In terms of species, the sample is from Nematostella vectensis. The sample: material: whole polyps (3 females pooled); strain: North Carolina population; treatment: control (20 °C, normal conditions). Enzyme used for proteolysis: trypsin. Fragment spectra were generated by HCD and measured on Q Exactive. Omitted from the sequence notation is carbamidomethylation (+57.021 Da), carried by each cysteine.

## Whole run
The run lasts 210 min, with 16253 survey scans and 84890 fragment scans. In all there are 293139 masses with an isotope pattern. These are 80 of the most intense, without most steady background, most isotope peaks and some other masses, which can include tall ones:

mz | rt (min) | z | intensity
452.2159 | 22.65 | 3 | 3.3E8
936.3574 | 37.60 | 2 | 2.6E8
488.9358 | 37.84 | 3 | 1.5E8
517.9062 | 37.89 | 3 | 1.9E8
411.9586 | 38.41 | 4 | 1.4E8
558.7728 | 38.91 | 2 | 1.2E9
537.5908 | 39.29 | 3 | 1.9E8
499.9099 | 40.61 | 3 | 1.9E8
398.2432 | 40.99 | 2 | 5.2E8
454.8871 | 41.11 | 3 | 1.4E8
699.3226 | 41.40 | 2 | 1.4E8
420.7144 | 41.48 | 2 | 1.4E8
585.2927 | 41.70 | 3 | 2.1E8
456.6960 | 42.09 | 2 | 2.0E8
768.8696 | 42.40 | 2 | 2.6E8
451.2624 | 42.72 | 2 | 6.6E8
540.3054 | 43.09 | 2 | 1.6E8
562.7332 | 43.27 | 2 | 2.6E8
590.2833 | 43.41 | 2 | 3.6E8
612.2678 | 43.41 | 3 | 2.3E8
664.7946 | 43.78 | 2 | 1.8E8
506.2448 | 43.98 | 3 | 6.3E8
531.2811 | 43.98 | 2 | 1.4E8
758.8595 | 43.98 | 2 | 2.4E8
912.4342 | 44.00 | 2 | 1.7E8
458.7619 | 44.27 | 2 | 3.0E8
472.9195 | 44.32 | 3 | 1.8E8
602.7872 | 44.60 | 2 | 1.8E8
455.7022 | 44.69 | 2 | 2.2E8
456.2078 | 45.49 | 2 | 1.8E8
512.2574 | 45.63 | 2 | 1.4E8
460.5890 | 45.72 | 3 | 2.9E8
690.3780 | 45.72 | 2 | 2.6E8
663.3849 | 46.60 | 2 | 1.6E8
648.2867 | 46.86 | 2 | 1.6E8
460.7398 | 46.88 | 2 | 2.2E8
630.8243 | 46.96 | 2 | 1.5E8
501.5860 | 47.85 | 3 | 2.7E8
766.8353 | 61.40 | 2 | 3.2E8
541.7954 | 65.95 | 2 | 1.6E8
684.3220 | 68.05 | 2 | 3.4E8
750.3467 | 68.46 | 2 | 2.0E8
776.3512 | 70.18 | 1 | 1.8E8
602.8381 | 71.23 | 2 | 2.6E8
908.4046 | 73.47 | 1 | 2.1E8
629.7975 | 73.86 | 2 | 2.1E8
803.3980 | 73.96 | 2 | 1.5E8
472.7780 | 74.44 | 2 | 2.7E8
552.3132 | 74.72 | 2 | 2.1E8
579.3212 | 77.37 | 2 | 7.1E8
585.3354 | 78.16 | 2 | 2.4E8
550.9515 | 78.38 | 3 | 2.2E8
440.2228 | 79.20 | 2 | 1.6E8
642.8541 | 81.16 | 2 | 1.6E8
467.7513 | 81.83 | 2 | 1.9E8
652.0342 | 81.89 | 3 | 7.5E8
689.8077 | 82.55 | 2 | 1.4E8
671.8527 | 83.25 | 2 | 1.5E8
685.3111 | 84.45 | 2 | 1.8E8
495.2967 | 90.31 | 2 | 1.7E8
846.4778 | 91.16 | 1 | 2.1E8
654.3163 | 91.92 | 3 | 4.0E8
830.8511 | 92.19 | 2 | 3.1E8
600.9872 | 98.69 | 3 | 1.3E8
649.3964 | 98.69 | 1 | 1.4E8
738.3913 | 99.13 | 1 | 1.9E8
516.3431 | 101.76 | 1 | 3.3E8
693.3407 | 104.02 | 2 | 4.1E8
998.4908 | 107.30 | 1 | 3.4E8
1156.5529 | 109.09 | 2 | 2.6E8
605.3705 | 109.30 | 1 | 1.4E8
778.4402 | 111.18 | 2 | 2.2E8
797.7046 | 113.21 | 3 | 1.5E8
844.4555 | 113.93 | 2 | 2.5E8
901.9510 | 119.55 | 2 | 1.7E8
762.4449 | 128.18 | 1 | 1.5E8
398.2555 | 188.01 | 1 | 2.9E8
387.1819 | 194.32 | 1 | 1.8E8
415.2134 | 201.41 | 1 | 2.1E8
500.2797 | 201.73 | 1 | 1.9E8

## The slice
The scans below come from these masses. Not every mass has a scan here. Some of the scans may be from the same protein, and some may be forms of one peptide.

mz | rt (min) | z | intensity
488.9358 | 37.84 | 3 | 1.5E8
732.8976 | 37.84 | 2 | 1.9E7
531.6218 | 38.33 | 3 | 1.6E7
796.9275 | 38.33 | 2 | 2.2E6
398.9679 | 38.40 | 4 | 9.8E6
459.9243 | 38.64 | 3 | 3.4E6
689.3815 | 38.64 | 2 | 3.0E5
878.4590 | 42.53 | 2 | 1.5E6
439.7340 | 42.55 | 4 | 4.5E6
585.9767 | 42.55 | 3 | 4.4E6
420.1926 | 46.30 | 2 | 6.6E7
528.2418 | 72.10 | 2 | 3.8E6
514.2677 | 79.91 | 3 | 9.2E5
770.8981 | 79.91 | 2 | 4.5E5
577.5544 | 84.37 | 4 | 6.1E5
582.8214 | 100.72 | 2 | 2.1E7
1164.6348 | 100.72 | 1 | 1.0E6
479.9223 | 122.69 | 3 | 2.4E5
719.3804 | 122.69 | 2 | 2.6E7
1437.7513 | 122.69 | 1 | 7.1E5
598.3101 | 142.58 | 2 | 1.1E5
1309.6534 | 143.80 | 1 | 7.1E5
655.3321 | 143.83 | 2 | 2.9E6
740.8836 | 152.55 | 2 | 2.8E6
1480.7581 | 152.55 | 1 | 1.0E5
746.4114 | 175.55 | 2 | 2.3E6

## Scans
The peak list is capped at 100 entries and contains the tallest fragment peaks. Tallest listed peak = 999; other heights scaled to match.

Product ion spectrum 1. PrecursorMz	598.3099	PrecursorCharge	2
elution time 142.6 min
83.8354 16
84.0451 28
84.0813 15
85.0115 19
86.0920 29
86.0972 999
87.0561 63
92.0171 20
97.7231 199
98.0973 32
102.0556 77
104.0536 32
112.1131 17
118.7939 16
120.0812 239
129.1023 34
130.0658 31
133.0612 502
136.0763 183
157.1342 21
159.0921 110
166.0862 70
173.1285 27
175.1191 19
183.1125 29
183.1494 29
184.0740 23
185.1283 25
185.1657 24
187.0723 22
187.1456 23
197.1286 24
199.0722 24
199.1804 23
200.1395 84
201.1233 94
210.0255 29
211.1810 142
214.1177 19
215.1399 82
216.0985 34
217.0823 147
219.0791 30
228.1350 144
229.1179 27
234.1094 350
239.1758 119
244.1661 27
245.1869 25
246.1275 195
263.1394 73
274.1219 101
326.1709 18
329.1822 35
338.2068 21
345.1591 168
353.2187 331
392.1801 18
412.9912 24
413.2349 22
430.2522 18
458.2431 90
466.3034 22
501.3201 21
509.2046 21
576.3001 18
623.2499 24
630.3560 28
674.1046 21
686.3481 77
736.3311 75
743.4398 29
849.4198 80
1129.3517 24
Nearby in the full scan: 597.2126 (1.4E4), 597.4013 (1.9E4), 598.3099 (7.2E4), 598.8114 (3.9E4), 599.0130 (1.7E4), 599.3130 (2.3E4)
Sequence: CLALLDYLTN
Confidence: firm, 99%
Alternative assignments: n/a
From: Vitellogenin (NEMVEDRAFT_v1g205229, A7S177)
Peak annotations:
  86.0972 imm. L/I
  87.0561 imm. N
  133.0612 y(1)+
  136.0763 imm. Y
  157.1342 LA-CO internal
  185.1283 LA internal
  187.1456 LT-CO internal
  197.1286 LT-H2O internal
  201.1233 LD-CO internal
  215.1399 LT internal
  216.0985 y(2)-H2O+
  217.0823 y(2)-NH3+
  229.1179 LD internal
  234.1094 y(2)+
  246.1275 a(2)+
  274.1219 b(2)+
  329.1822 y(3)-H2O+
  345.1591 b(3)+
  392.1801 LDY internal
  458.2431 b(4)+
  686.3481 b(6)+
  849.4198 b(7)+

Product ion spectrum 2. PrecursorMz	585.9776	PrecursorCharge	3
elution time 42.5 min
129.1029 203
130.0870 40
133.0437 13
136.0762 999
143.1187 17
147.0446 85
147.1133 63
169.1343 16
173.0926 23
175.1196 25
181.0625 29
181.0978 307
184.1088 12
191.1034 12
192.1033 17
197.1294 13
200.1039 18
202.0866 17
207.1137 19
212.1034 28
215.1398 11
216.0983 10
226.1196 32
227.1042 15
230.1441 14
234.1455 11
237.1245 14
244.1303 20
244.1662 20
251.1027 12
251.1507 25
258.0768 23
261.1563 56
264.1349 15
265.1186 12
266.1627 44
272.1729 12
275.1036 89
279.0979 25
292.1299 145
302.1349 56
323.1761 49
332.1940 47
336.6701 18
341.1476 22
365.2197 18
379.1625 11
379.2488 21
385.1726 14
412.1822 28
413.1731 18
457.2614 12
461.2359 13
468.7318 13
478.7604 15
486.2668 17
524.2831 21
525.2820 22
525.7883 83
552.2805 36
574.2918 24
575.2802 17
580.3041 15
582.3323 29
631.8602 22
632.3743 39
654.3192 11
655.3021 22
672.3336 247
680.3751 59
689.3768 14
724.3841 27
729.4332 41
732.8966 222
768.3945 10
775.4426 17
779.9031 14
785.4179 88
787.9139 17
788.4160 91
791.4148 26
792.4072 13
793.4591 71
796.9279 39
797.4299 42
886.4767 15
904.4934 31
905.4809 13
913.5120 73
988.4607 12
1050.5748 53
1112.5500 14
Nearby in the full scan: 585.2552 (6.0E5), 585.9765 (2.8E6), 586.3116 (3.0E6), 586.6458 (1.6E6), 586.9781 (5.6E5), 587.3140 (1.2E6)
Sequence: YQSDVIHKIPNEANK
Confidence: firm, 99%
Alternative assignments: n/a
From: Vitellogenin (NEMVEDRAFT_v1g205229, A7S177)
Peak annotations:
  129.1029 y(1)-H2O+
  130.0870 y(1)-NH3+
  136.0762 imm. Y
  147.1133 y(1)+
  184.1088 PN-CO internal
  212.1034 PN internal
  216.0983 QS internal
  244.1303 y(2)-NH3+
  251.1507 IH internal
  261.1563 y(2)+
  264.1349 a(2)+
  266.1627 HK internal
  275.1036 b(2)-NH3+
  292.1299 b(2)+
  302.1349 SDV internal
  332.1940 y(3)+
  336.6701 y(6)++
  341.1476 PNE internal
  379.1625 b(3)+
  379.2488 IHK internal
  412.1822 PNEA internal
  457.2614 y(8)++
  461.2359 y(4)+
  525.7883 y(9)++
  575.2802 y(5)+
  580.3041 prec-NH3+++
  582.3323 y(10)++
  631.8602 y(11)++
  654.3192 y(6)-H2O+
  655.3021 y(6)-NH3+
  672.3336 y(6)+
  680.3751 y(12)-H2O++
  689.3768 y(12)++
  724.3841 y(13)-NH3++
  732.8966 y(13)++
  768.3945 y(7)-NH3+
  785.4179 y(7)+
  787.9139 y(14)-H2O++
  788.4160 y(14)-NH3++
  796.9279 y(14)++
  797.4299 y(14)++ M+1
  913.5120 y(8)+
  1050.5748 y(9)+

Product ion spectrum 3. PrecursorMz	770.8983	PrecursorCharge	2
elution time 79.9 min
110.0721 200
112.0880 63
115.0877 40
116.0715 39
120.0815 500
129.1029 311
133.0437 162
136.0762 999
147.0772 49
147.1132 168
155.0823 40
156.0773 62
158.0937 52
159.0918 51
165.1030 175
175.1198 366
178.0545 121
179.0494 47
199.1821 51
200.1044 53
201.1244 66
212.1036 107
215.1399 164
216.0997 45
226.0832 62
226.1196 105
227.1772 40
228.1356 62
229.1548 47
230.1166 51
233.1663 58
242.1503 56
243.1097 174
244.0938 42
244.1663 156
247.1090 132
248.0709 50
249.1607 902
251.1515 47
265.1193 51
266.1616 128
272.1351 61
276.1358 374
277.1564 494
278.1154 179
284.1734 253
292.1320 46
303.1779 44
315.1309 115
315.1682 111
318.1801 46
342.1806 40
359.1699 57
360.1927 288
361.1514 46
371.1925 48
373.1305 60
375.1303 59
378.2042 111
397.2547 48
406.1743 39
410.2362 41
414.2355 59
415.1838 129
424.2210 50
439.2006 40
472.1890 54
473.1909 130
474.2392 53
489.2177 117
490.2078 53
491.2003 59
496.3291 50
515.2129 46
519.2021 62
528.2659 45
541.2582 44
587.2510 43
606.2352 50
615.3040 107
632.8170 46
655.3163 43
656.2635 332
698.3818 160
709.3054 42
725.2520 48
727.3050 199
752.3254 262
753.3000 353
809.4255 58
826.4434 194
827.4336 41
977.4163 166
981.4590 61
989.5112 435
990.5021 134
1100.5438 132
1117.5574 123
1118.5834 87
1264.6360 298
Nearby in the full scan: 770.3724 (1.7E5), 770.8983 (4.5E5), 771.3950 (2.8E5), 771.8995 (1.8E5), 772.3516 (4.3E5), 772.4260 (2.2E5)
Sequence: YIFQYQSDVIHK
Confidence: firm, 99%
Alternative assignments: n/a
From: Vitellogenin (NEMVEDRAFT_v1g205229, A7S177)
Peak annotations:
  110.0721 imm. H
  120.0815 imm. F
  129.1029 y(1)-H2O+
  136.0762 imm. Y
  147.1132 y(1)+
  249.1607 a(2)+
  266.1616 y(2)-H2O+
  277.1564 b(2)+
  284.1734 y(2)+
  397.2547 y(3)+
  424.2210 b(3)+
  439.2006 FQY internal
  496.3291 y(4)+
  632.8170 y(10)++
  698.3818 y(6)+
  809.4255 y(7)-NH3+
  826.4434 y(7)+
  989.5112 y(8)+
  1100.5438 y(9)-NH3+
  1117.5574 y(9)+
  1264.6360 y(10)+

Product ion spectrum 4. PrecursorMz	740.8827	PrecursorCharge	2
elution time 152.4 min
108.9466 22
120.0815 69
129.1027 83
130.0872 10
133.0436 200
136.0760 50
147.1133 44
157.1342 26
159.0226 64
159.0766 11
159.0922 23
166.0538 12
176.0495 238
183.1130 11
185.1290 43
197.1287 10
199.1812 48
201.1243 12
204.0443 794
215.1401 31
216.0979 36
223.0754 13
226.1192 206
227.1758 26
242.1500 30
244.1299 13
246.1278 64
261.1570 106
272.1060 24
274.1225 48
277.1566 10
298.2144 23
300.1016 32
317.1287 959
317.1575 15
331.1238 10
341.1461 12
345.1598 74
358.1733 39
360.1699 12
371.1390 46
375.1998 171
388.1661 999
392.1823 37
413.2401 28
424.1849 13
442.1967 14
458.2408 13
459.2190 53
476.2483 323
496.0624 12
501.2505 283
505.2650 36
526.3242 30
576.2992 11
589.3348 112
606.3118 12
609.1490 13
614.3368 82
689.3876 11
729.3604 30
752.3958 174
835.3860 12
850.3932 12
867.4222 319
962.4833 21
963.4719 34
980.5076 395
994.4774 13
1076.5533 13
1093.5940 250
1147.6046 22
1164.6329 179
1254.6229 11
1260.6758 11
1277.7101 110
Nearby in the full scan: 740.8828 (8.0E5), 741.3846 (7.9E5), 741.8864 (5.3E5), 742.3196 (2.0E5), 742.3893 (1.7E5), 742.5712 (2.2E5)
Sequence: [Carbamyl]-CLALLDYLTNNK
Confidence: good, 90%
Alternative assignments: n/a
From: Vitellogenin (NEMVEDRAFT_v1g205229, A7S177)
Peak annotations:
  129.1027 y(1)-H2O+
  130.0872 y(1)-NH3+
  133.0436 imm. C(cam)
  136.0760 imm. Y
  147.1133 y(1)+
  157.1342 LA-CO internal
  176.0495 a(1)+
  185.1290 LA internal
  197.1287 LT-H2O internal
  199.1812 LL-CO internal
  204.0443 b(1)+
  215.1401 LT internal
  216.0979 TN internal
  227.1758 LL internal
  244.1299 y(2)-NH3+
  261.1570 y(2)+
  277.1566 YL internal
  298.2144 LAL internal
  317.1287 b(2)+
  358.1733 y(3)-NH3+
  360.1699 a(3)+
  375.1998 y(3)+
  388.1661 b(3)+
  392.1823 LDY internal
  413.2401 ALLD internal
  458.2408 y(4)-H2O+
  459.2190 y(4)-NH3+
  476.2483 y(4)+
  501.2505 b(4)+
  505.2650 LLDY internal
  589.3348 y(5)+
  614.3368 b(5)+
  729.3604 b(6)+
  752.3958 y(6)+
  850.3932 y(7)-NH3+
  867.4222 y(7)+
  980.5076 y(8)+
  1093.5940 y(9)+
  1147.6046 y(10)-NH3+
  1164.6329 y(10)+
  1260.6758 y(11)-NH3+
  1277.7101 y(11)+

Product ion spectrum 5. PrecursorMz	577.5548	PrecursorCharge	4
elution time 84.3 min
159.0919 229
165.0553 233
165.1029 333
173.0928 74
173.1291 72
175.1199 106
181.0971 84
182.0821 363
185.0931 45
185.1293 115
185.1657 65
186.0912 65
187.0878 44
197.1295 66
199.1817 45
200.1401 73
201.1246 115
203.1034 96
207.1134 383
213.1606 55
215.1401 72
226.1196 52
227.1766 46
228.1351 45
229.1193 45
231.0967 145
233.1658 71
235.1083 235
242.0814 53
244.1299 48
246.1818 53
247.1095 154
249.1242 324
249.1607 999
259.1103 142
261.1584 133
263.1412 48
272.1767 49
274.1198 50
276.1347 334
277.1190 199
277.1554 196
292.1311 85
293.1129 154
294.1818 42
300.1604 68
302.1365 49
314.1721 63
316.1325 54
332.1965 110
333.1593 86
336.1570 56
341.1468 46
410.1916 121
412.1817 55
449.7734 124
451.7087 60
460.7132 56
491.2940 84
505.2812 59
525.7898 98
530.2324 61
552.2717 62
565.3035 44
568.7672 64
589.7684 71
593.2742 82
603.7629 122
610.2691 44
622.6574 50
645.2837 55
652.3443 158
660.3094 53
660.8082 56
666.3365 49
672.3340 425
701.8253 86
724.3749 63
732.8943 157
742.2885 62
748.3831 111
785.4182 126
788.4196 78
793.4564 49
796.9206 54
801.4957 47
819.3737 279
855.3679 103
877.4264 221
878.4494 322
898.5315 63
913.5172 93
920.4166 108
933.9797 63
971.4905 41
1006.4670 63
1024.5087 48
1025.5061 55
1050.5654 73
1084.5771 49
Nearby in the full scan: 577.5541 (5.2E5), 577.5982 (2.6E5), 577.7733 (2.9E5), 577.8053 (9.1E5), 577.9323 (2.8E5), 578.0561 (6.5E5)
Against scan 2, this peptide measures about 551.28 Da heavier. Recurring here: scan 2's y(3)+, y(6)+, y(7)+, y(8)+, y(9)+, y(9)++, y(13)++ and y(14)++.
Sequence: YIFQYQSDVIHKIPNEANK
Confidence: firm, 99%
Alternative assignments: n/a
From: Vitellogenin (NEMVEDRAFT_v1g205229, A7S177)
Peak annotations:
  244.1299 y(2)-NH3+
  249.1607 a(2)+
  261.1584 y(2)+
  277.1554 b(2)+
  302.1365 SDV internal
  332.1965 y(3)+
  341.1468 PNE internal
  412.1817 PNEA internal
  525.7898 y(9)++
  552.2717 b(4)+
  672.3340 y(6)+
  724.3749 y(13)-NH3++
  732.8943 y(13)++
  785.4182 y(7)+
  788.4196 y(14)-NH3++
  796.9206 y(14)++
  878.4494 y(15)++
  913.5172 y(8)+
  933.9797 y(16)-NH3++
  1050.5654 y(9)+

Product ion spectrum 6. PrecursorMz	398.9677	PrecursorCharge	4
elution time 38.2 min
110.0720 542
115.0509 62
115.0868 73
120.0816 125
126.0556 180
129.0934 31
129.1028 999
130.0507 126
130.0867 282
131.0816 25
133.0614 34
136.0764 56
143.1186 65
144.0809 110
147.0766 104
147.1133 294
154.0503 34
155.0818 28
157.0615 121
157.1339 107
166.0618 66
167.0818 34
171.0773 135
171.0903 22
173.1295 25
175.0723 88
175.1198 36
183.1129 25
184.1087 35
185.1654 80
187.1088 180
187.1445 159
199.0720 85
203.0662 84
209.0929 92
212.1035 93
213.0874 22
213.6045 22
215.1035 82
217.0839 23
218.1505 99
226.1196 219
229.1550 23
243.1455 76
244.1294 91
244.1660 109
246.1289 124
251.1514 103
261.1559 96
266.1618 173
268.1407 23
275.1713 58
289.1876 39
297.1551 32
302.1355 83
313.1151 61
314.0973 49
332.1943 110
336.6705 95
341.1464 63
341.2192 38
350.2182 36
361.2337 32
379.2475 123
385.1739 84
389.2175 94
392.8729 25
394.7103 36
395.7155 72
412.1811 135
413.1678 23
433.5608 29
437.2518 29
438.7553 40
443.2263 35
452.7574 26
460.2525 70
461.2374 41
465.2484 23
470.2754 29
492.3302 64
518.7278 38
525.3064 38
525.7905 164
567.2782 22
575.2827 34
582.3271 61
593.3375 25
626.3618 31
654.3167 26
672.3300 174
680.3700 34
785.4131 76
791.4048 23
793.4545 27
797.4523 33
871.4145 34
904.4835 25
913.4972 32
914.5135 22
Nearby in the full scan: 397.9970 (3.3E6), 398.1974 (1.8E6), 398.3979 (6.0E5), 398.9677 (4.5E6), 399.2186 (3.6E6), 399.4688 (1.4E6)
Relative to scan 2, the neutral mass is about 163.07 Da lighter. Recurring here: scan 2's y(4)+, y(5)+, y(6)+, y(6)++, y(7)+, y(8)+, y(9)++ and y(10)++.
Sequence: QSDVIHKIPNEANK
Confidence: firm, 99%
Alternative assignments: n/a
From: Vitellogenin (NEMVEDRAFT_v1g205229, A7S177)
Peak annotations:
  110.0720 imm. H
  129.1028 y(1)-H2O+
  130.0867 y(1)-NH3+
  131.0816 y(2)++
  147.1133 y(1)+
  199.0720 b(2)-NH3+
  243.1455 y(2)-H2O+
  244.1294 y(2)-NH3+
  261.1559 y(2)+
  302.1355 SDV internal
  313.1151 b(3)-H2O+
  314.0973 b(3)-NH3+
  332.1943 y(3)+
  336.6705 y(6)++
  341.1464 PNE internal
  350.2182 VIH internal
  379.2475 IHK internal
  394.7103 prec-NH3++++
  395.7155 b(7)-H2O++
  412.1811 b(4)-H2O+
  413.1678 b(4)-NH3+
  443.2263 y(4)-H2O+
  461.2374 y(4)+
  465.2484 DVIH internal
  492.3302 IHKI internal
  525.7905 y(9)++
  575.2827 y(5)+
  582.3271 y(10)++
  654.3167 y(6)-H2O+
  672.3300 y(6)+
  680.3700 y(12)-H2O++
  785.4131 y(7)+
  791.4048 b(7)-NH3+
  904.4835 b(8)-NH3+
  913.4972 y(8)+

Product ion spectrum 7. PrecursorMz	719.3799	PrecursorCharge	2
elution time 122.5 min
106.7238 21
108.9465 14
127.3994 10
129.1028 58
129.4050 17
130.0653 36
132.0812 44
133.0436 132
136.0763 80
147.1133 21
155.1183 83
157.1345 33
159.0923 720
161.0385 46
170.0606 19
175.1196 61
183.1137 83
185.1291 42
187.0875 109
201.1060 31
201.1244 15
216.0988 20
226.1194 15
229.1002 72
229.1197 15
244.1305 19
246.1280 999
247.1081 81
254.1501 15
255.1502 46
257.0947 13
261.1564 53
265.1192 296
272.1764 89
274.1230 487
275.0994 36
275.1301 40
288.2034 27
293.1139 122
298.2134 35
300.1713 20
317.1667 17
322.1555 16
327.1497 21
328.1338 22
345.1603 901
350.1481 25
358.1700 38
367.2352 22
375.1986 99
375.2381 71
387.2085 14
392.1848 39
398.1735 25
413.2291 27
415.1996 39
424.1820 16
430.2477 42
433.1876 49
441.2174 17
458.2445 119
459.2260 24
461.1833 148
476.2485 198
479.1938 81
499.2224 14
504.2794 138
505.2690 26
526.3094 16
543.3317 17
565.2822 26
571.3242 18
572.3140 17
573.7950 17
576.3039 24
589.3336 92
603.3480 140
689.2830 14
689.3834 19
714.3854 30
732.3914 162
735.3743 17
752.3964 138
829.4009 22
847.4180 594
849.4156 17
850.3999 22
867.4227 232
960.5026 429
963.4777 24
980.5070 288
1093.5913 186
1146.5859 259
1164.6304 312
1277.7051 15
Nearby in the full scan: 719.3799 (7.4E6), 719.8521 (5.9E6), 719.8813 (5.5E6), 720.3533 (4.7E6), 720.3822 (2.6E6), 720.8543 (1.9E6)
Against scan 4, the neutral mass is about 43.01 Da lighter. The peaks in common include scan 4's y(4)+, y(5)+, y(6)+, y(7)+, y(8)+, y(9)+, y(10)+ and y(11)+. Shifted by that mass: that scan's b(2)+ to 274.1230, b(3)+ to 345.1603, b(4)+ to 458.2445, b(5)+ to 571.3242.
Sequence: CLALLDYLTNNK
Confidence: firm, 99%
Alternative assignments: n/a
From: Vitellogenin (NEMVEDRAFT_v1g205229, A7S177)
Peak annotations:
  129.1028 y(1)-H2O+
  133.0436 a(1)+
  136.0763 imm. Y
  147.1133 y(1)+
  157.1345 LA-CO internal
  185.1291 LA internal
  201.1244 LD-CO internal
  216.0988 TN internal
  229.1197 LD internal
  244.1305 y(2)-NH3+
  246.1280 a(2)+
  261.1564 y(2)+
  274.1230 b(2)+
  298.2134 LAL internal
  317.1667 a(3)+
  327.1497 b(3)-H2O+
  345.1603 b(3)+
  358.1700 y(3)-NH3+
  375.1986 y(3)+
  392.1848 LDY internal
  430.2477 a(4)+
  458.2445 b(4)+
  459.2260 y(4)-NH3+
  476.2485 y(4)+
  505.2690 LLDY internal
  543.3317 a(5)+
  571.3242 b(5)+
  589.3336 y(5)+
  735.3743 y(6)-NH3+
  752.3964 y(6)+
  849.4156 b(7)+
  850.3999 y(7)-NH3+
  867.4227 y(7)+
  963.4777 y(8)-NH3+
  980.5070 y(8)+
  1093.5913 y(9)+
  1164.6304 y(10)+
  1277.7051 y(11)+
Probably mixed in: EYWLDEVESLR (2+), giving y(1)+ 175.1196, y(2)+ 288.2034, b(2)+ 293.1139, y(3)+ 375.2381, b(3)+ 479.1938, y(4)+ 504.2794, y(5)+ 603.3480, y(6)+ 732.3914, y(7)+ 847.4180, y(8)+ 960.5026, y(9)+ 1146.5859

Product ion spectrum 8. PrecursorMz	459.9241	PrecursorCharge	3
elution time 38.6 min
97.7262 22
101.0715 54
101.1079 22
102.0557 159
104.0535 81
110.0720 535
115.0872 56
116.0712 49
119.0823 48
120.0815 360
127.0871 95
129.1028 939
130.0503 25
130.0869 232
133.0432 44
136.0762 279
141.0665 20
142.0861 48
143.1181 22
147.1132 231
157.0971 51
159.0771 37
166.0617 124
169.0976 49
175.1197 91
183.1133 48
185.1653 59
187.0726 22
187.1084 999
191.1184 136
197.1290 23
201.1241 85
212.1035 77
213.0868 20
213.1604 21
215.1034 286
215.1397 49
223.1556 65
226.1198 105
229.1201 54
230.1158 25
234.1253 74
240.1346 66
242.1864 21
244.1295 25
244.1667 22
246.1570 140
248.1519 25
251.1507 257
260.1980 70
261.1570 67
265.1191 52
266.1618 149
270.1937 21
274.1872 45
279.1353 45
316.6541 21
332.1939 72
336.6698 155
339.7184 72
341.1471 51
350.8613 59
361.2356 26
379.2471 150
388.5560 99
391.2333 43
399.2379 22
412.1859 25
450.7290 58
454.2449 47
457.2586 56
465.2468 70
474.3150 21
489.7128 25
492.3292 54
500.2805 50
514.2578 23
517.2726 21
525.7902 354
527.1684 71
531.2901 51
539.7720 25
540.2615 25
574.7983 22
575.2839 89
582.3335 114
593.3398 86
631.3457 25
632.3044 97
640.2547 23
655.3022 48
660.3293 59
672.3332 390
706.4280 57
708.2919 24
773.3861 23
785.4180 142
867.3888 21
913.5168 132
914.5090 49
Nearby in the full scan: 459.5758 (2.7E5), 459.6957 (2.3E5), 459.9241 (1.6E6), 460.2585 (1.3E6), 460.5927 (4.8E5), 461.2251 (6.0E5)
Relative to scan 6, the neutral mass is about 215.09 Da lighter. Recurring here: that scan's y(3)+, y(5)+, y(6)+, y(6)++, y(7)+, y(8)+, y(9)++ and y(10)++.
Sequence: DVIHKIPNEANK
Confidence: firm, 99%
Alternative assignments: n/a
From: Vitellogenin (NEMVEDRAFT_v1g205229, A7S177)
Peak annotations:
  101.1079 imm. K
  102.0557 imm. E
  110.0720 imm. H
  129.1028 y(1)-H2O+
  130.0869 y(1)-NH3+
  147.1132 y(1)+
  185.1653 VI-CO internal
  187.1084 a(2)+
  212.1035 PN internal
  213.1604 VI internal
  215.1034 b(2)+
  223.1556 IH-CO internal
  242.1864 KI internal
  244.1295 y(2)-NH3+
  251.1507 IH internal
  261.1570 y(2)+
  266.1618 HK internal
  279.1353 y(5)-H2O++
  332.1939 y(3)+
  336.6698 y(6)++
  341.1471 PNE internal
  350.8613 y(9)+++
  379.2471 IHK internal
  388.5560 y(10)+++
  412.1859 PNEA internal
  454.2449 prec-NH3+++
  457.2586 y(8)++
  465.2468 b(4)+
  492.3292 IHKI internal
  517.2726 y(9)-NH3++
  525.7902 y(9)++
  575.2839 y(5)+
  582.3335 y(10)++
  593.3398 b(5)+
  655.3022 y(6)-NH3+
  672.3332 y(6)+
  706.4280 b(6)+
  785.4180 y(7)+
  913.5168 y(8)+

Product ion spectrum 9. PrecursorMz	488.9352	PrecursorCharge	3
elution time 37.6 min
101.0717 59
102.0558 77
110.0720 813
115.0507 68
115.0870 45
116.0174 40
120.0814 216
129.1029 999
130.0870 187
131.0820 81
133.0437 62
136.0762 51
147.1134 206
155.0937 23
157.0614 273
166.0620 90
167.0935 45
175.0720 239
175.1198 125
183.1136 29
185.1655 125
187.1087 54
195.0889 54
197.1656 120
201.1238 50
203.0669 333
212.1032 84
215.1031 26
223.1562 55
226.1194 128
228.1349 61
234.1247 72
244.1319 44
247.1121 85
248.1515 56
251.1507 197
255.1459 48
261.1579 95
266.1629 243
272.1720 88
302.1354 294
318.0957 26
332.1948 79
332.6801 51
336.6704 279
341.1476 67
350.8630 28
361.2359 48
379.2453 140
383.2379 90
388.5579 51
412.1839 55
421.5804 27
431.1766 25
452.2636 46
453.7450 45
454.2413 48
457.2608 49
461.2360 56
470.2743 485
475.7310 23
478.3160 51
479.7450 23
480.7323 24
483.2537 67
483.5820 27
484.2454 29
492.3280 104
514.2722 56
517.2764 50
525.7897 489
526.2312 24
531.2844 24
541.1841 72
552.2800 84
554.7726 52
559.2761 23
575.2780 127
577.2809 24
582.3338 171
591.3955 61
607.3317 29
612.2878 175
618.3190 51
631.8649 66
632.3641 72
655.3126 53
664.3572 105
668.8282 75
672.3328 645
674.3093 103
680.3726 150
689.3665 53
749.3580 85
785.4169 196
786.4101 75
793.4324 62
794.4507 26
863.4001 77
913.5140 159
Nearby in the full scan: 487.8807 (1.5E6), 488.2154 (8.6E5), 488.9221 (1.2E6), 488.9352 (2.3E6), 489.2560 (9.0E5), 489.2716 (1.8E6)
Against scan 8, this peptide measures about 87.03 Da heavier. Recurring here: that scan's y(6)+, y(6)++, y(7)+, y(8)+, y(8)++, y(9)++, y(10)++ and y(10)+++. Shifted by that mass: scan 8's b(2)+ to 302.1354 (b(3)+ here), b(4)+ to 552.2800 (b(5)+ here), b(5)+ to 680.3726 (b(6)+ here).
Sequence: SDVIHKIPNEANK
Confidence: firm, 99%
Alternative assignments: n/a
From: Vitellogenin (NEMVEDRAFT_v1g205229, A7S177)
Peak annotations:
  102.0558 imm. E
  110.0720 imm. H
  129.1029 y(1)-H2O+
  130.0870 y(1)-NH3+
  131.0820 y(2)++
  147.1134 y(1)+
  175.0720 a(2)+
  187.1087 DV-CO internal
  203.0669 b(2)+
  212.1032 PN internal
  215.1031 DV internal
  223.1562 IH-CO internal
  244.1319 y(2)-NH3+
  251.1507 IH internal
  261.1579 y(2)+
  266.1629 HK internal
  302.1354 b(3)+
  332.1948 y(3)+
  336.6704 y(6)++
  341.1476 PNE internal
  379.2453 IHK internal
  388.5579 y(10)+++
  412.1839 PNEA internal
  421.5804 y(11)+++
  457.2608 y(8)++
  461.2360 y(4)+
  478.3160 VIHK internal
  483.2537 prec-NH3+++
  492.3280 IHKI internal
  517.2764 y(9)-NH3++
  525.7897 y(9)++
  526.2312 PNEAN internal
  552.2800 b(5)+
  575.2780 y(5)+
  582.3338 y(10)++
  631.8649 y(11)++
  632.3641 y(11)++ M+1
  655.3126 y(6)-NH3+
  672.3328 y(6)+
  680.3726 b(6)+
  785.4169 y(7)+
  913.5140 y(8)+

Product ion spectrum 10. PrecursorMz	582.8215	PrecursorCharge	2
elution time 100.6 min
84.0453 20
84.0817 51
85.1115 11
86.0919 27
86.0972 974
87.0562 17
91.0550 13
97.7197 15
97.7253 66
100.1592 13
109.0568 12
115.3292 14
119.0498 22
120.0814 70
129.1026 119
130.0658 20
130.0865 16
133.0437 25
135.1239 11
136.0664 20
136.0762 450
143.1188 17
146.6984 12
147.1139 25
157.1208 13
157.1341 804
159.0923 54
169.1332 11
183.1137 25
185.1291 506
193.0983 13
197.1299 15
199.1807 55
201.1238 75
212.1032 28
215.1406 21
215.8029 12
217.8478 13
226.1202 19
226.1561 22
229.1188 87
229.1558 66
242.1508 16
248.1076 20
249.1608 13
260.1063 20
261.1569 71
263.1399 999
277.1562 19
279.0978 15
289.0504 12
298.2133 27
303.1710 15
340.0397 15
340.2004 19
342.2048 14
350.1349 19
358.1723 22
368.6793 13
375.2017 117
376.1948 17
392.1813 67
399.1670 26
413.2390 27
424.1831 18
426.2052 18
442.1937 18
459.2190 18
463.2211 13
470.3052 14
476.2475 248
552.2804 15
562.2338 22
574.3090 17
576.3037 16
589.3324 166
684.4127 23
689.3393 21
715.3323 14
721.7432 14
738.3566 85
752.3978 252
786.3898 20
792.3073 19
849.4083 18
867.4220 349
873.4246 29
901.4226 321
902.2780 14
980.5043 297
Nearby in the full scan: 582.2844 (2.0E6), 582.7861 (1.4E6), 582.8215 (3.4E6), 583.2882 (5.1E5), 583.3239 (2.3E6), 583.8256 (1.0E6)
Against scan 7, the neutral mass is about 273.12 Da lighter. Recurring here: scan 7's y(1)+, y(2)+, y(3)+, y(4)+, y(5)+, y(6)+, y(7)+ and y(8)+. Moved by the same mass: scan 7's b(4)+ to 185.1291 (b(2)+ here), b(5)+ to 298.2133 (b(3)+ here), b(7)+ to 576.3037 (b(5)+ here).
Sequence: ALLDYLTNNK
Confidence: firm, 99%
Alternative assignments: n/a
From: Vitellogenin (NEMVEDRAFT_v1g205229, A7S177)
Peak annotations:
  84.0817 imm. K-NH3
  86.0972 imm. L/I
  87.0562 imm. N
  129.1026 y(1)-H2O+
  130.0865 y(1)-NH3+
  136.0762 imm. Y
  147.1139 y(1)+
  157.1341 a(2)+
  185.1291 b(2)+
  197.1299 LT-H2O internal
  201.1238 LD-CO internal
  215.1406 LT internal
  229.1188 LD internal
  249.1608 YL-CO internal
  261.1569 y(2)+
  277.1562 YL internal
  279.0978 DY internal
  298.2133 b(3)+
  342.2048 LLD internal
  358.1723 y(3)-NH3+
  375.2017 y(3)+
  392.1813 LDY internal
  413.2390 b(4)+
  459.2190 y(4)-NH3+
  476.2475 y(4)+
  574.3090 prec-NH3++
  576.3037 b(5)+
  589.3324 y(5)+
  752.3978 y(6)+
  849.4083 y(7)-H2O+
  867.4220 y(7)+
  980.5043 y(8)+

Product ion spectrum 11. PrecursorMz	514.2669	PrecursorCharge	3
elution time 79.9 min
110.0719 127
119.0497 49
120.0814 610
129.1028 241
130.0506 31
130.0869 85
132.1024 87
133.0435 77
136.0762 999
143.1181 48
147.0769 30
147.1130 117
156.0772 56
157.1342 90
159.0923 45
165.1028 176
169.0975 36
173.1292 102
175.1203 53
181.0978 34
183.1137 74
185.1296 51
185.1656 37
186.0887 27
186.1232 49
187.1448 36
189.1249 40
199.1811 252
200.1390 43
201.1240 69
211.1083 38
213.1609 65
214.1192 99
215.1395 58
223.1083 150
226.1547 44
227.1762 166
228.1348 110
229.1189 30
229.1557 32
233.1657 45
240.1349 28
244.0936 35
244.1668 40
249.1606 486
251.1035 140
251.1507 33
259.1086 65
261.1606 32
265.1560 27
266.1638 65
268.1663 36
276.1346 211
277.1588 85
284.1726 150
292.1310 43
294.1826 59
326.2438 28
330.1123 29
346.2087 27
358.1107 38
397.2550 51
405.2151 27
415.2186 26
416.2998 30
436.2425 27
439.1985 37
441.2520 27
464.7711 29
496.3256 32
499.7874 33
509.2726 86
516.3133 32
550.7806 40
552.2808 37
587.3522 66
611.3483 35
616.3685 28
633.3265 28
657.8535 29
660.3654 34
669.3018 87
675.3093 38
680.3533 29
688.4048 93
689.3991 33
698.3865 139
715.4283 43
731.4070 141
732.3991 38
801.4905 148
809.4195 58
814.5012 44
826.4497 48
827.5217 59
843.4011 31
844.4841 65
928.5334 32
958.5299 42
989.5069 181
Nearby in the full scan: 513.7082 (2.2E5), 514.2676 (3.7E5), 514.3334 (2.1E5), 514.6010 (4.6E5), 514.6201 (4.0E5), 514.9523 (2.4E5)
The same neutral mass as scan 3, at another charge and at about the same time. The peaks in common include scan 3's b(2)+, y(1)+, y(2)+, y(3)+, y(4)+, y(6)+, y(7)+ and y(8)+.
Sequence: YIFQYQSDVIHK
Confidence: firm, 99%
Alternative assignments: n/a
From: Vitellogenin (NEMVEDRAFT_v1g205229, A7S177)
Peak annotations:
  110.0719 imm. H
  120.0814 imm. F
  129.1028 y(1)-H2O+
  130.0869 y(1)-NH3+
  136.0762 imm. Y
  147.1130 y(1)+
  185.1656 VI-CO internal
  213.1609 VI internal
  233.1657 IF-CO internal
  249.1606 a(2)+
  251.1507 IH internal
  261.1606 IF internal
  266.1638 y(2)-H2O+
  276.1346 FQ internal
  277.1588 b(2)+
  284.1726 y(2)+
  292.1310 QY internal
  397.2550 y(3)+
  405.2151 y(7)-NH3++
  415.2186 SDVI internal
  439.1985 FQY internal
  496.3256 y(4)+
  550.7806 y(9)-NH3++
  552.2808 b(4)+
  611.3483 y(5)+
  680.3533 y(11)-H2O++
  698.3865 y(6)+
  809.4195 y(7)-NH3+
  826.4497 y(7)+
  843.4011 b(6)+
  989.5069 y(8)+

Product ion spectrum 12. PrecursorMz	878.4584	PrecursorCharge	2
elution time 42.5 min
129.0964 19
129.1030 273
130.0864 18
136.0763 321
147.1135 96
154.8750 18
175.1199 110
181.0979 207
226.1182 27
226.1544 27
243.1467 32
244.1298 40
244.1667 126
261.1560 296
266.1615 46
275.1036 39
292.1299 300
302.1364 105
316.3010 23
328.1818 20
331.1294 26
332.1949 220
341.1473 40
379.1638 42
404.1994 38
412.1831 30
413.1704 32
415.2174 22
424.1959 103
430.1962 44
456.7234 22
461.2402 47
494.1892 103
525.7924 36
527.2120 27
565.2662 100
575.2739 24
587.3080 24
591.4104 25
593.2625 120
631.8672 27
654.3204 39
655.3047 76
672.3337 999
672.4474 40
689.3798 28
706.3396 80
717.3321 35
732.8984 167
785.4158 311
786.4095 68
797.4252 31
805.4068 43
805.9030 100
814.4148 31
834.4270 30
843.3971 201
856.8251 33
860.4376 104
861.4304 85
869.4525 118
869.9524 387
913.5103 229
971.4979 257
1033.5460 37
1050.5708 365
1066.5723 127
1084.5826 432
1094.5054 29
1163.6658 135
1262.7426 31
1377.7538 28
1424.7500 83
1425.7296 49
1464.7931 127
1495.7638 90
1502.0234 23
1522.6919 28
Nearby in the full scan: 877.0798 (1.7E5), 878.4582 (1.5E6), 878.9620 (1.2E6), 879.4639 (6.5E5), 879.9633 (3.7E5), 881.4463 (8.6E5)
The same neutral mass as scan 2, at another charge and at about the same time. The peaks in common include that scan's y(6)+, y(7)+, y(8)+, y(9)+, y(9)++, y(11)++, y(12)++ and y(13)++.
Sequence: YQSDVIHKIPNEANK
Confidence: firm, 99%
Alternative assignments: n/a
From: Vitellogenin (NEMVEDRAFT_v1g205229, A7S177)
Peak annotations:
  129.1030 y(1)-H2O+
  130.0864 y(1)-NH3+
  136.0763 imm. Y
  147.1135 y(1)+
  243.1467 y(2)-H2O+
  244.1298 y(2)-NH3+
  261.1560 y(2)+
  266.1615 HK internal
  275.1036 b(2)-NH3+
  292.1299 b(2)+
  302.1364 SDV internal
  332.1949 y(3)+
  341.1473 PNE internal
  379.1638 b(3)+
  412.1831 PNEA internal
  415.2174 SDVI internal
  430.1962 QSDV internal
  461.2402 y(4)+
  494.1892 b(4)+
  525.7924 y(9)++
  565.2662 a(5)+
  575.2739 y(5)+
  593.2625 b(5)+
  631.8672 y(11)++
  654.3204 y(6)-H2O+
  655.3047 y(6)-NH3+
  672.3337 y(6)+
  689.3798 y(12)++
  706.3396 b(6)+
  732.8984 y(13)++
  785.4158 y(7)+
  805.4068 b(14)++
  843.3971 b(7)+
  869.4525 prec-H2O++
  869.9524 prec-NH3++
  913.5103 y(8)+
  971.4979 b(8)+
  1033.5460 y(9)-NH3+
  1050.5708 y(9)+
  1066.5723 b(9)-H2O+
  1084.5826 b(9)+
  1163.6658 y(10)+
  1262.7426 y(11)+
  1377.7538 y(12)+
  1464.7931 y(13)+
  1495.7638 b(13)+

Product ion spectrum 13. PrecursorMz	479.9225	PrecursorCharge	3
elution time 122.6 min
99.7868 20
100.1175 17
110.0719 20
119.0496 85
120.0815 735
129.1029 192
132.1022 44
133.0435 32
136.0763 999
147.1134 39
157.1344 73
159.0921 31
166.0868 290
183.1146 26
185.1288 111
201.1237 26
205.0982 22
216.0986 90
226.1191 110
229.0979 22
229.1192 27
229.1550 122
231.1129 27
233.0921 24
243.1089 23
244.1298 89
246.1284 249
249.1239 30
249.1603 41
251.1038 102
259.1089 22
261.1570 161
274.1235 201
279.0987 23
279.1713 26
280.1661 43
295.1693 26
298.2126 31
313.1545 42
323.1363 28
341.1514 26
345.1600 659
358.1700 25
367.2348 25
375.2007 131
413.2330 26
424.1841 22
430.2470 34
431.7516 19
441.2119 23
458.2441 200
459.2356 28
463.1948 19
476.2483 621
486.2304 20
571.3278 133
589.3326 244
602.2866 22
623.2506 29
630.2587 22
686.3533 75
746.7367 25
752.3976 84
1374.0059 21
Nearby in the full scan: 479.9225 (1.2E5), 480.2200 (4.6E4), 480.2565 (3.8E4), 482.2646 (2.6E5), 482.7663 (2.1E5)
The same neutral mass as scan 7, at another charge and at about the same time. The peaks in common include scan 7's b(4)+, b(5)+, y(1)+, y(2)+, y(3)+, y(4)+, y(5)+ and y(6)+.
Sequence: CLALLDYLTNNK
Confidence: firm, 99%
Alternative assignments: n/a
From: Vitellogenin (NEMVEDRAFT_v1g205229, A7S177)
Peak annotations:
  129.1029 y(1)-H2O+
  133.0435 a(1)+
  136.0763 imm. Y
  147.1134 y(1)+
  157.1344 LA-CO internal
  185.1288 LA internal
  201.1237 LD-CO internal
  216.0986 TN internal
  229.1192 LD internal
  244.1298 y(2)-NH3+
  246.1284 a(2)+
  251.1038 DY-CO internal
  261.1570 y(2)+
  274.1235 b(2)+
  279.0987 DY internal
  295.1693 y(5)++
  298.2126 LAL internal
  345.1600 b(3)+
  358.1700 y(3)-NH3+
  375.2007 y(3)+
  430.2470 a(4)+
  458.2441 b(4)+
  476.2483 y(4)+
  571.3278 b(5)+
  589.3326 y(5)+
  686.3533 b(6)+
  752.3976 y(6)+

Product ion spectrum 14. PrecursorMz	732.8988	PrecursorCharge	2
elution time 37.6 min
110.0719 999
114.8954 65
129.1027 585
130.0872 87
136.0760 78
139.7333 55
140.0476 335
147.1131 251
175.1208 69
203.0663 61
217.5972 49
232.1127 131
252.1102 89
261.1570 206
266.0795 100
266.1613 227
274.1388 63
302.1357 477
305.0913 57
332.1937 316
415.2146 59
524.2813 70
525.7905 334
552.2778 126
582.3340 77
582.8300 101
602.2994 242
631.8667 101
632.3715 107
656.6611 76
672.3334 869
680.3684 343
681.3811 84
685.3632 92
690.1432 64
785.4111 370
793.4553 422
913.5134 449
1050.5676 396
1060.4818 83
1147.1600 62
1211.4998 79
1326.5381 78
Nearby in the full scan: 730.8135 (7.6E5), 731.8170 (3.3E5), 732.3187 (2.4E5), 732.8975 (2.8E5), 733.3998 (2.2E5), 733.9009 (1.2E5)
Same neutral mass as scan 9, at another charge and at about the same time. Recurring here: that scan's y(2)+, y(3)+, y(6)+, y(7)+, y(8)+, y(9)++, y(10)++ and y(11)++.
Sequence: SDVIHKIPNEANK
Confidence: firm, 99%
Alternative assignments: n/a
From: Vitellogenin (NEMVEDRAFT_v1g205229, A7S177)
Peak annotations:
  110.0719 imm. H
  129.1027 y(1)-H2O+
  130.0872 y(1)-NH3+
  147.1131 y(1)+
  203.0663 b(2)+
  261.1570 y(2)+
  266.1613 HK internal
  274.1388 a(3)+
  302.1357 b(3)+
  332.1937 y(3)+
  415.2146 b(4)+
  524.2813 a(5)+
  525.7905 y(9)++
  552.2778 b(5)+
  582.3340 y(10)++
  631.8667 y(11)++
  632.3715 y(11)++ M+1
  672.3334 y(6)+
  680.3684 b(6)+
  785.4111 y(7)+
  793.4553 b(7)+
  913.5134 y(8)+
  1050.5676 y(9)+

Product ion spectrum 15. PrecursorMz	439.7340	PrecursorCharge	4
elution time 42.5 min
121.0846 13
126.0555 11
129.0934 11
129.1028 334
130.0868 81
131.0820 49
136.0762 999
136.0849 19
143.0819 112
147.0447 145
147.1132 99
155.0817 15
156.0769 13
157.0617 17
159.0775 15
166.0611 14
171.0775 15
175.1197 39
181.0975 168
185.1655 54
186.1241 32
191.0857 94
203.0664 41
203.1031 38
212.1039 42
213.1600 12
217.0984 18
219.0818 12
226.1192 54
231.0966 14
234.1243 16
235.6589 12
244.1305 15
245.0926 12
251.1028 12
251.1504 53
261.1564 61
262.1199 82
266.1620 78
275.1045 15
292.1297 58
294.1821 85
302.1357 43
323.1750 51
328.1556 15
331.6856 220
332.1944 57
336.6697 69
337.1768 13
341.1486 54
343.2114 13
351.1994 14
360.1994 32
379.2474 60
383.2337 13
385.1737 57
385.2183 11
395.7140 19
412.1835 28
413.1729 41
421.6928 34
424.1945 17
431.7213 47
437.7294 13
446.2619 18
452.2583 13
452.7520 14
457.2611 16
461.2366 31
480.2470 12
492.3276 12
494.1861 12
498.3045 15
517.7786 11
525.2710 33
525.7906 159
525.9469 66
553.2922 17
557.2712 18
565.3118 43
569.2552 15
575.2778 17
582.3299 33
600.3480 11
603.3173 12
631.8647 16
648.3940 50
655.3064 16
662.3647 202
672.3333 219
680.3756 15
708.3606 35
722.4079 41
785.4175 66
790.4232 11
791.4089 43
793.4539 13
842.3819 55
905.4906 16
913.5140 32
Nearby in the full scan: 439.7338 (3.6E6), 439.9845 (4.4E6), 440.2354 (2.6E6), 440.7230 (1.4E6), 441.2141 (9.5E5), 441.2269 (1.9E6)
The same neutral mass as scan 2, at another charge and at about the same time. The peaks in common include that scan's y(6)+, y(6)++, y(7)+, y(8)+, y(8)++, y(9)++, y(10)++ and y(11)++.
Sequence: YQSDVIHKIPNEANK
Confidence: firm, 99%
Alternative assignments: n/a
From: Vitellogenin (NEMVEDRAFT_v1g205229, A7S177)
Peak annotations:
  129.1028 y(1)-H2O+
  130.0868 y(1)-NH3+
  131.0820 y(2)++
  136.0762 imm. Y
  147.1132 y(1)+
  185.1655 VI-CO internal
  203.0664 SD internal
  212.1039 PN internal
  213.1600 VI internal
  244.1305 y(2)-NH3+
  251.1504 IH internal
  261.1564 y(2)+
  266.1620 HK internal
  275.1045 b(2)-NH3+
  292.1297 b(2)+
  302.1357 SDV internal
  328.1556 y(6)-NH3++
  332.1944 y(3)+
  336.6697 y(6)++
  341.1486 PNE internal
  379.2474 IHK internal
  412.1835 PNEA internal
  457.2611 y(8)++
  461.2366 y(4)+
  492.3276 IHKI internal
  494.1861 b(4)+
  525.7906 y(9)++
  557.2712 y(5)-H2O+
  575.2778 y(5)+
  582.3299 y(10)++
  631.8647 y(11)++
  655.3064 y(6)-NH3+
  672.3333 y(6)+
  680.3756 y(12)-H2O++
  785.4175 y(7)+
  913.5140 y(8)+

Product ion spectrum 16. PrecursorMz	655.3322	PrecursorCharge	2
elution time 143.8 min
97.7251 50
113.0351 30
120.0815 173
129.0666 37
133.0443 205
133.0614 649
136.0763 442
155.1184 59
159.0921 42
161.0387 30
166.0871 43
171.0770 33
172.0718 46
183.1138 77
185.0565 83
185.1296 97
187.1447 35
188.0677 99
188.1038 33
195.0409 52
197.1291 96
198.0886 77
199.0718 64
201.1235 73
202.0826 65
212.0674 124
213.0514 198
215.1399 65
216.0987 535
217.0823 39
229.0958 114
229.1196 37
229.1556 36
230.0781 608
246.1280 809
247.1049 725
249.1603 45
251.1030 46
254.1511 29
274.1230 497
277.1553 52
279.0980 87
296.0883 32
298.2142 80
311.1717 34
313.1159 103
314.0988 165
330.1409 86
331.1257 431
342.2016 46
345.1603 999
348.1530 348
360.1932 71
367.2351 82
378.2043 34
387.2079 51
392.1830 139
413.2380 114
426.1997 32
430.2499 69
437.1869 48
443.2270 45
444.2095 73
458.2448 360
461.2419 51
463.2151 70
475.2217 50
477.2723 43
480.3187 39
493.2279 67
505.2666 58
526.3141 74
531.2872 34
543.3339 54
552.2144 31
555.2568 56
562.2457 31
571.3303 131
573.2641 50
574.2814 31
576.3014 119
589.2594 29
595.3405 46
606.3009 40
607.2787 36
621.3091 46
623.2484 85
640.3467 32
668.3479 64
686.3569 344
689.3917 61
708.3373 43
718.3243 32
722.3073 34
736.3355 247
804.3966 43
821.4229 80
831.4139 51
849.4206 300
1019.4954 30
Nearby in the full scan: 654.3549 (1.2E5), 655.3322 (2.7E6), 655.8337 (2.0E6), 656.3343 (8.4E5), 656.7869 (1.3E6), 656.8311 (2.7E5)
Against scan 1, the neutral mass is about 114.04 Da heavier. Shared peaks include that scan's b(2)+, b(3)+, b(4)+, b(6)+, b(7)+ and y(1)+. Moved by the same mass: that scan's y(2)+ to 348.1530 (y(3)+ here).
Sequence: CLALLDYLTNN
Confidence: firm, 99%
Alternative assignments: n/a
From: Vitellogenin (NEMVEDRAFT_v1g205229, A7S177)
Peak annotations:
  133.0443 a(1)+
  133.0614 y(1)+
  136.0763 imm. Y
  185.1296 LA internal
  187.1447 LT-CO internal
  188.1038 TN-CO internal
  197.1291 LT-H2O internal
  198.0886 TN-H2O internal
  201.1235 LD-CO internal
  215.1399 LT internal
  216.0987 TN internal
  229.0958 y(2)-H2O+
  229.1196 LD internal
  230.0781 y(2)-NH3+
  246.1280 a(2)+
  247.1049 y(2)+
  249.1603 YL-CO internal
  251.1030 DY-CO internal
  274.1230 b(2)+
  277.1553 YL internal
  279.0980 DY internal
  298.2142 LAL internal
  330.1409 y(3)-H2O+
  331.1257 y(3)-NH3+
  342.2016 LLD internal
  345.1603 b(3)+
  348.1530 y(3)+
  360.1932 YLT-H2O internal
  378.2043 YLT internal
  392.1830 LDY internal
  413.2380 ALLD internal
  430.2499 a(4)+
  443.2270 y(4)-H2O+
  444.2095 y(4)-NH3+
  458.2448 b(4)+
  461.2419 y(4)+
  493.2279 DYLT internal
  505.2666 LLDY internal
  543.3339 a(5)+
  571.3303 b(5)+
  607.2787 y(5)-NH3+
  668.3479 b(6)-H2O+
  686.3569 b(6)+
  722.3073 y(6)-NH3+
  821.4229 a(7)+
  831.4139 b(7)-H2O+
  849.4206 b(7)+

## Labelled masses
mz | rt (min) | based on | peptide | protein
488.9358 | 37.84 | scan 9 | SDVIHKIPNEANK | Vitellogenin (A7S177)
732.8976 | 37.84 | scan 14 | SDVIHKIPNEANK | Vitellogenin (A7S177)
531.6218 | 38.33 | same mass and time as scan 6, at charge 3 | QSDVIHKIPNEANK | Vitellogenin (A7S177)
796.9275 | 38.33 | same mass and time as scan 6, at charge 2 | QSDVIHKIPNEANK | Vitellogenin (A7S177)
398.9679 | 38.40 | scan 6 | QSDVIHKIPNEANK | Vitellogenin (A7S177)
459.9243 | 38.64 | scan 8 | DVIHKIPNEANK | Vitellogenin (A7S177)
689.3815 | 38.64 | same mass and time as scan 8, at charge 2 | DVIHKIPNEANK | Vitellogenin (A7S177)
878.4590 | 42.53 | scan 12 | YQSDVIHKIPNEANK | Vitellogenin (A7S177)
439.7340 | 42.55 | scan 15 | YQSDVIHKIPNEANK | Vitellogenin (A7S177)
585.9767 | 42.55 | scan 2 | YQSDVIHKIPNEANK | Vitellogenin (A7S177)
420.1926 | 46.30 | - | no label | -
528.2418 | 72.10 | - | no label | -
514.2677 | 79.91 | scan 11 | YIFQYQSDVIHK | Vitellogenin (A7S177)
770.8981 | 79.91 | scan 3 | YIFQYQSDVIHK | Vitellogenin (A7S177)
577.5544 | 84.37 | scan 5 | YIFQYQSDVIHKIPNEANK | Vitellogenin (A7S177)
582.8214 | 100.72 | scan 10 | ALLDYLTNNK | Vitellogenin (A7S177)
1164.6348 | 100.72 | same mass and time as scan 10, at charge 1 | ALLDYLTNNK | Vitellogenin (A7S177)
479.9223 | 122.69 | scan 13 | CLALLDYLTNNK | Vitellogenin (A7S177)
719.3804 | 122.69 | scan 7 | CLALLDYLTNNK | Vitellogenin (A7S177)
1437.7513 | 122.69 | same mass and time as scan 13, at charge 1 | CLALLDYLTNNK | Vitellogenin (A7S177)
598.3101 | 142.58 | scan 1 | CLALLDYLTN | Vitellogenin (A7S177)
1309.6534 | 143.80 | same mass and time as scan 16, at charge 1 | CLALLDYLTNN | Vitellogenin (A7S177)
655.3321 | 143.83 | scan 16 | CLALLDYLTNN | Vitellogenin (A7S177)
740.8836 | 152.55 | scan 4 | [Carbamyl]-CLALLDYLTNNK | Vitellogenin (A7S177)
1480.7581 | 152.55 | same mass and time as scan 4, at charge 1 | [Carbamyl]-CLALLDYLTNNK | Vitellogenin (A7S177)
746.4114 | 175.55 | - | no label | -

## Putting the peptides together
- Scans 1, 2, 3, 4, 5, 6, 7, 8, 9, 10, 11, 12, 13, 14, 15 and 16: 10 peptides of Vitellogenin (NEMVEDRAFT_v1g205229, A7S177). These scans cover residues 22-40 and 48-59 of its 1488 residues.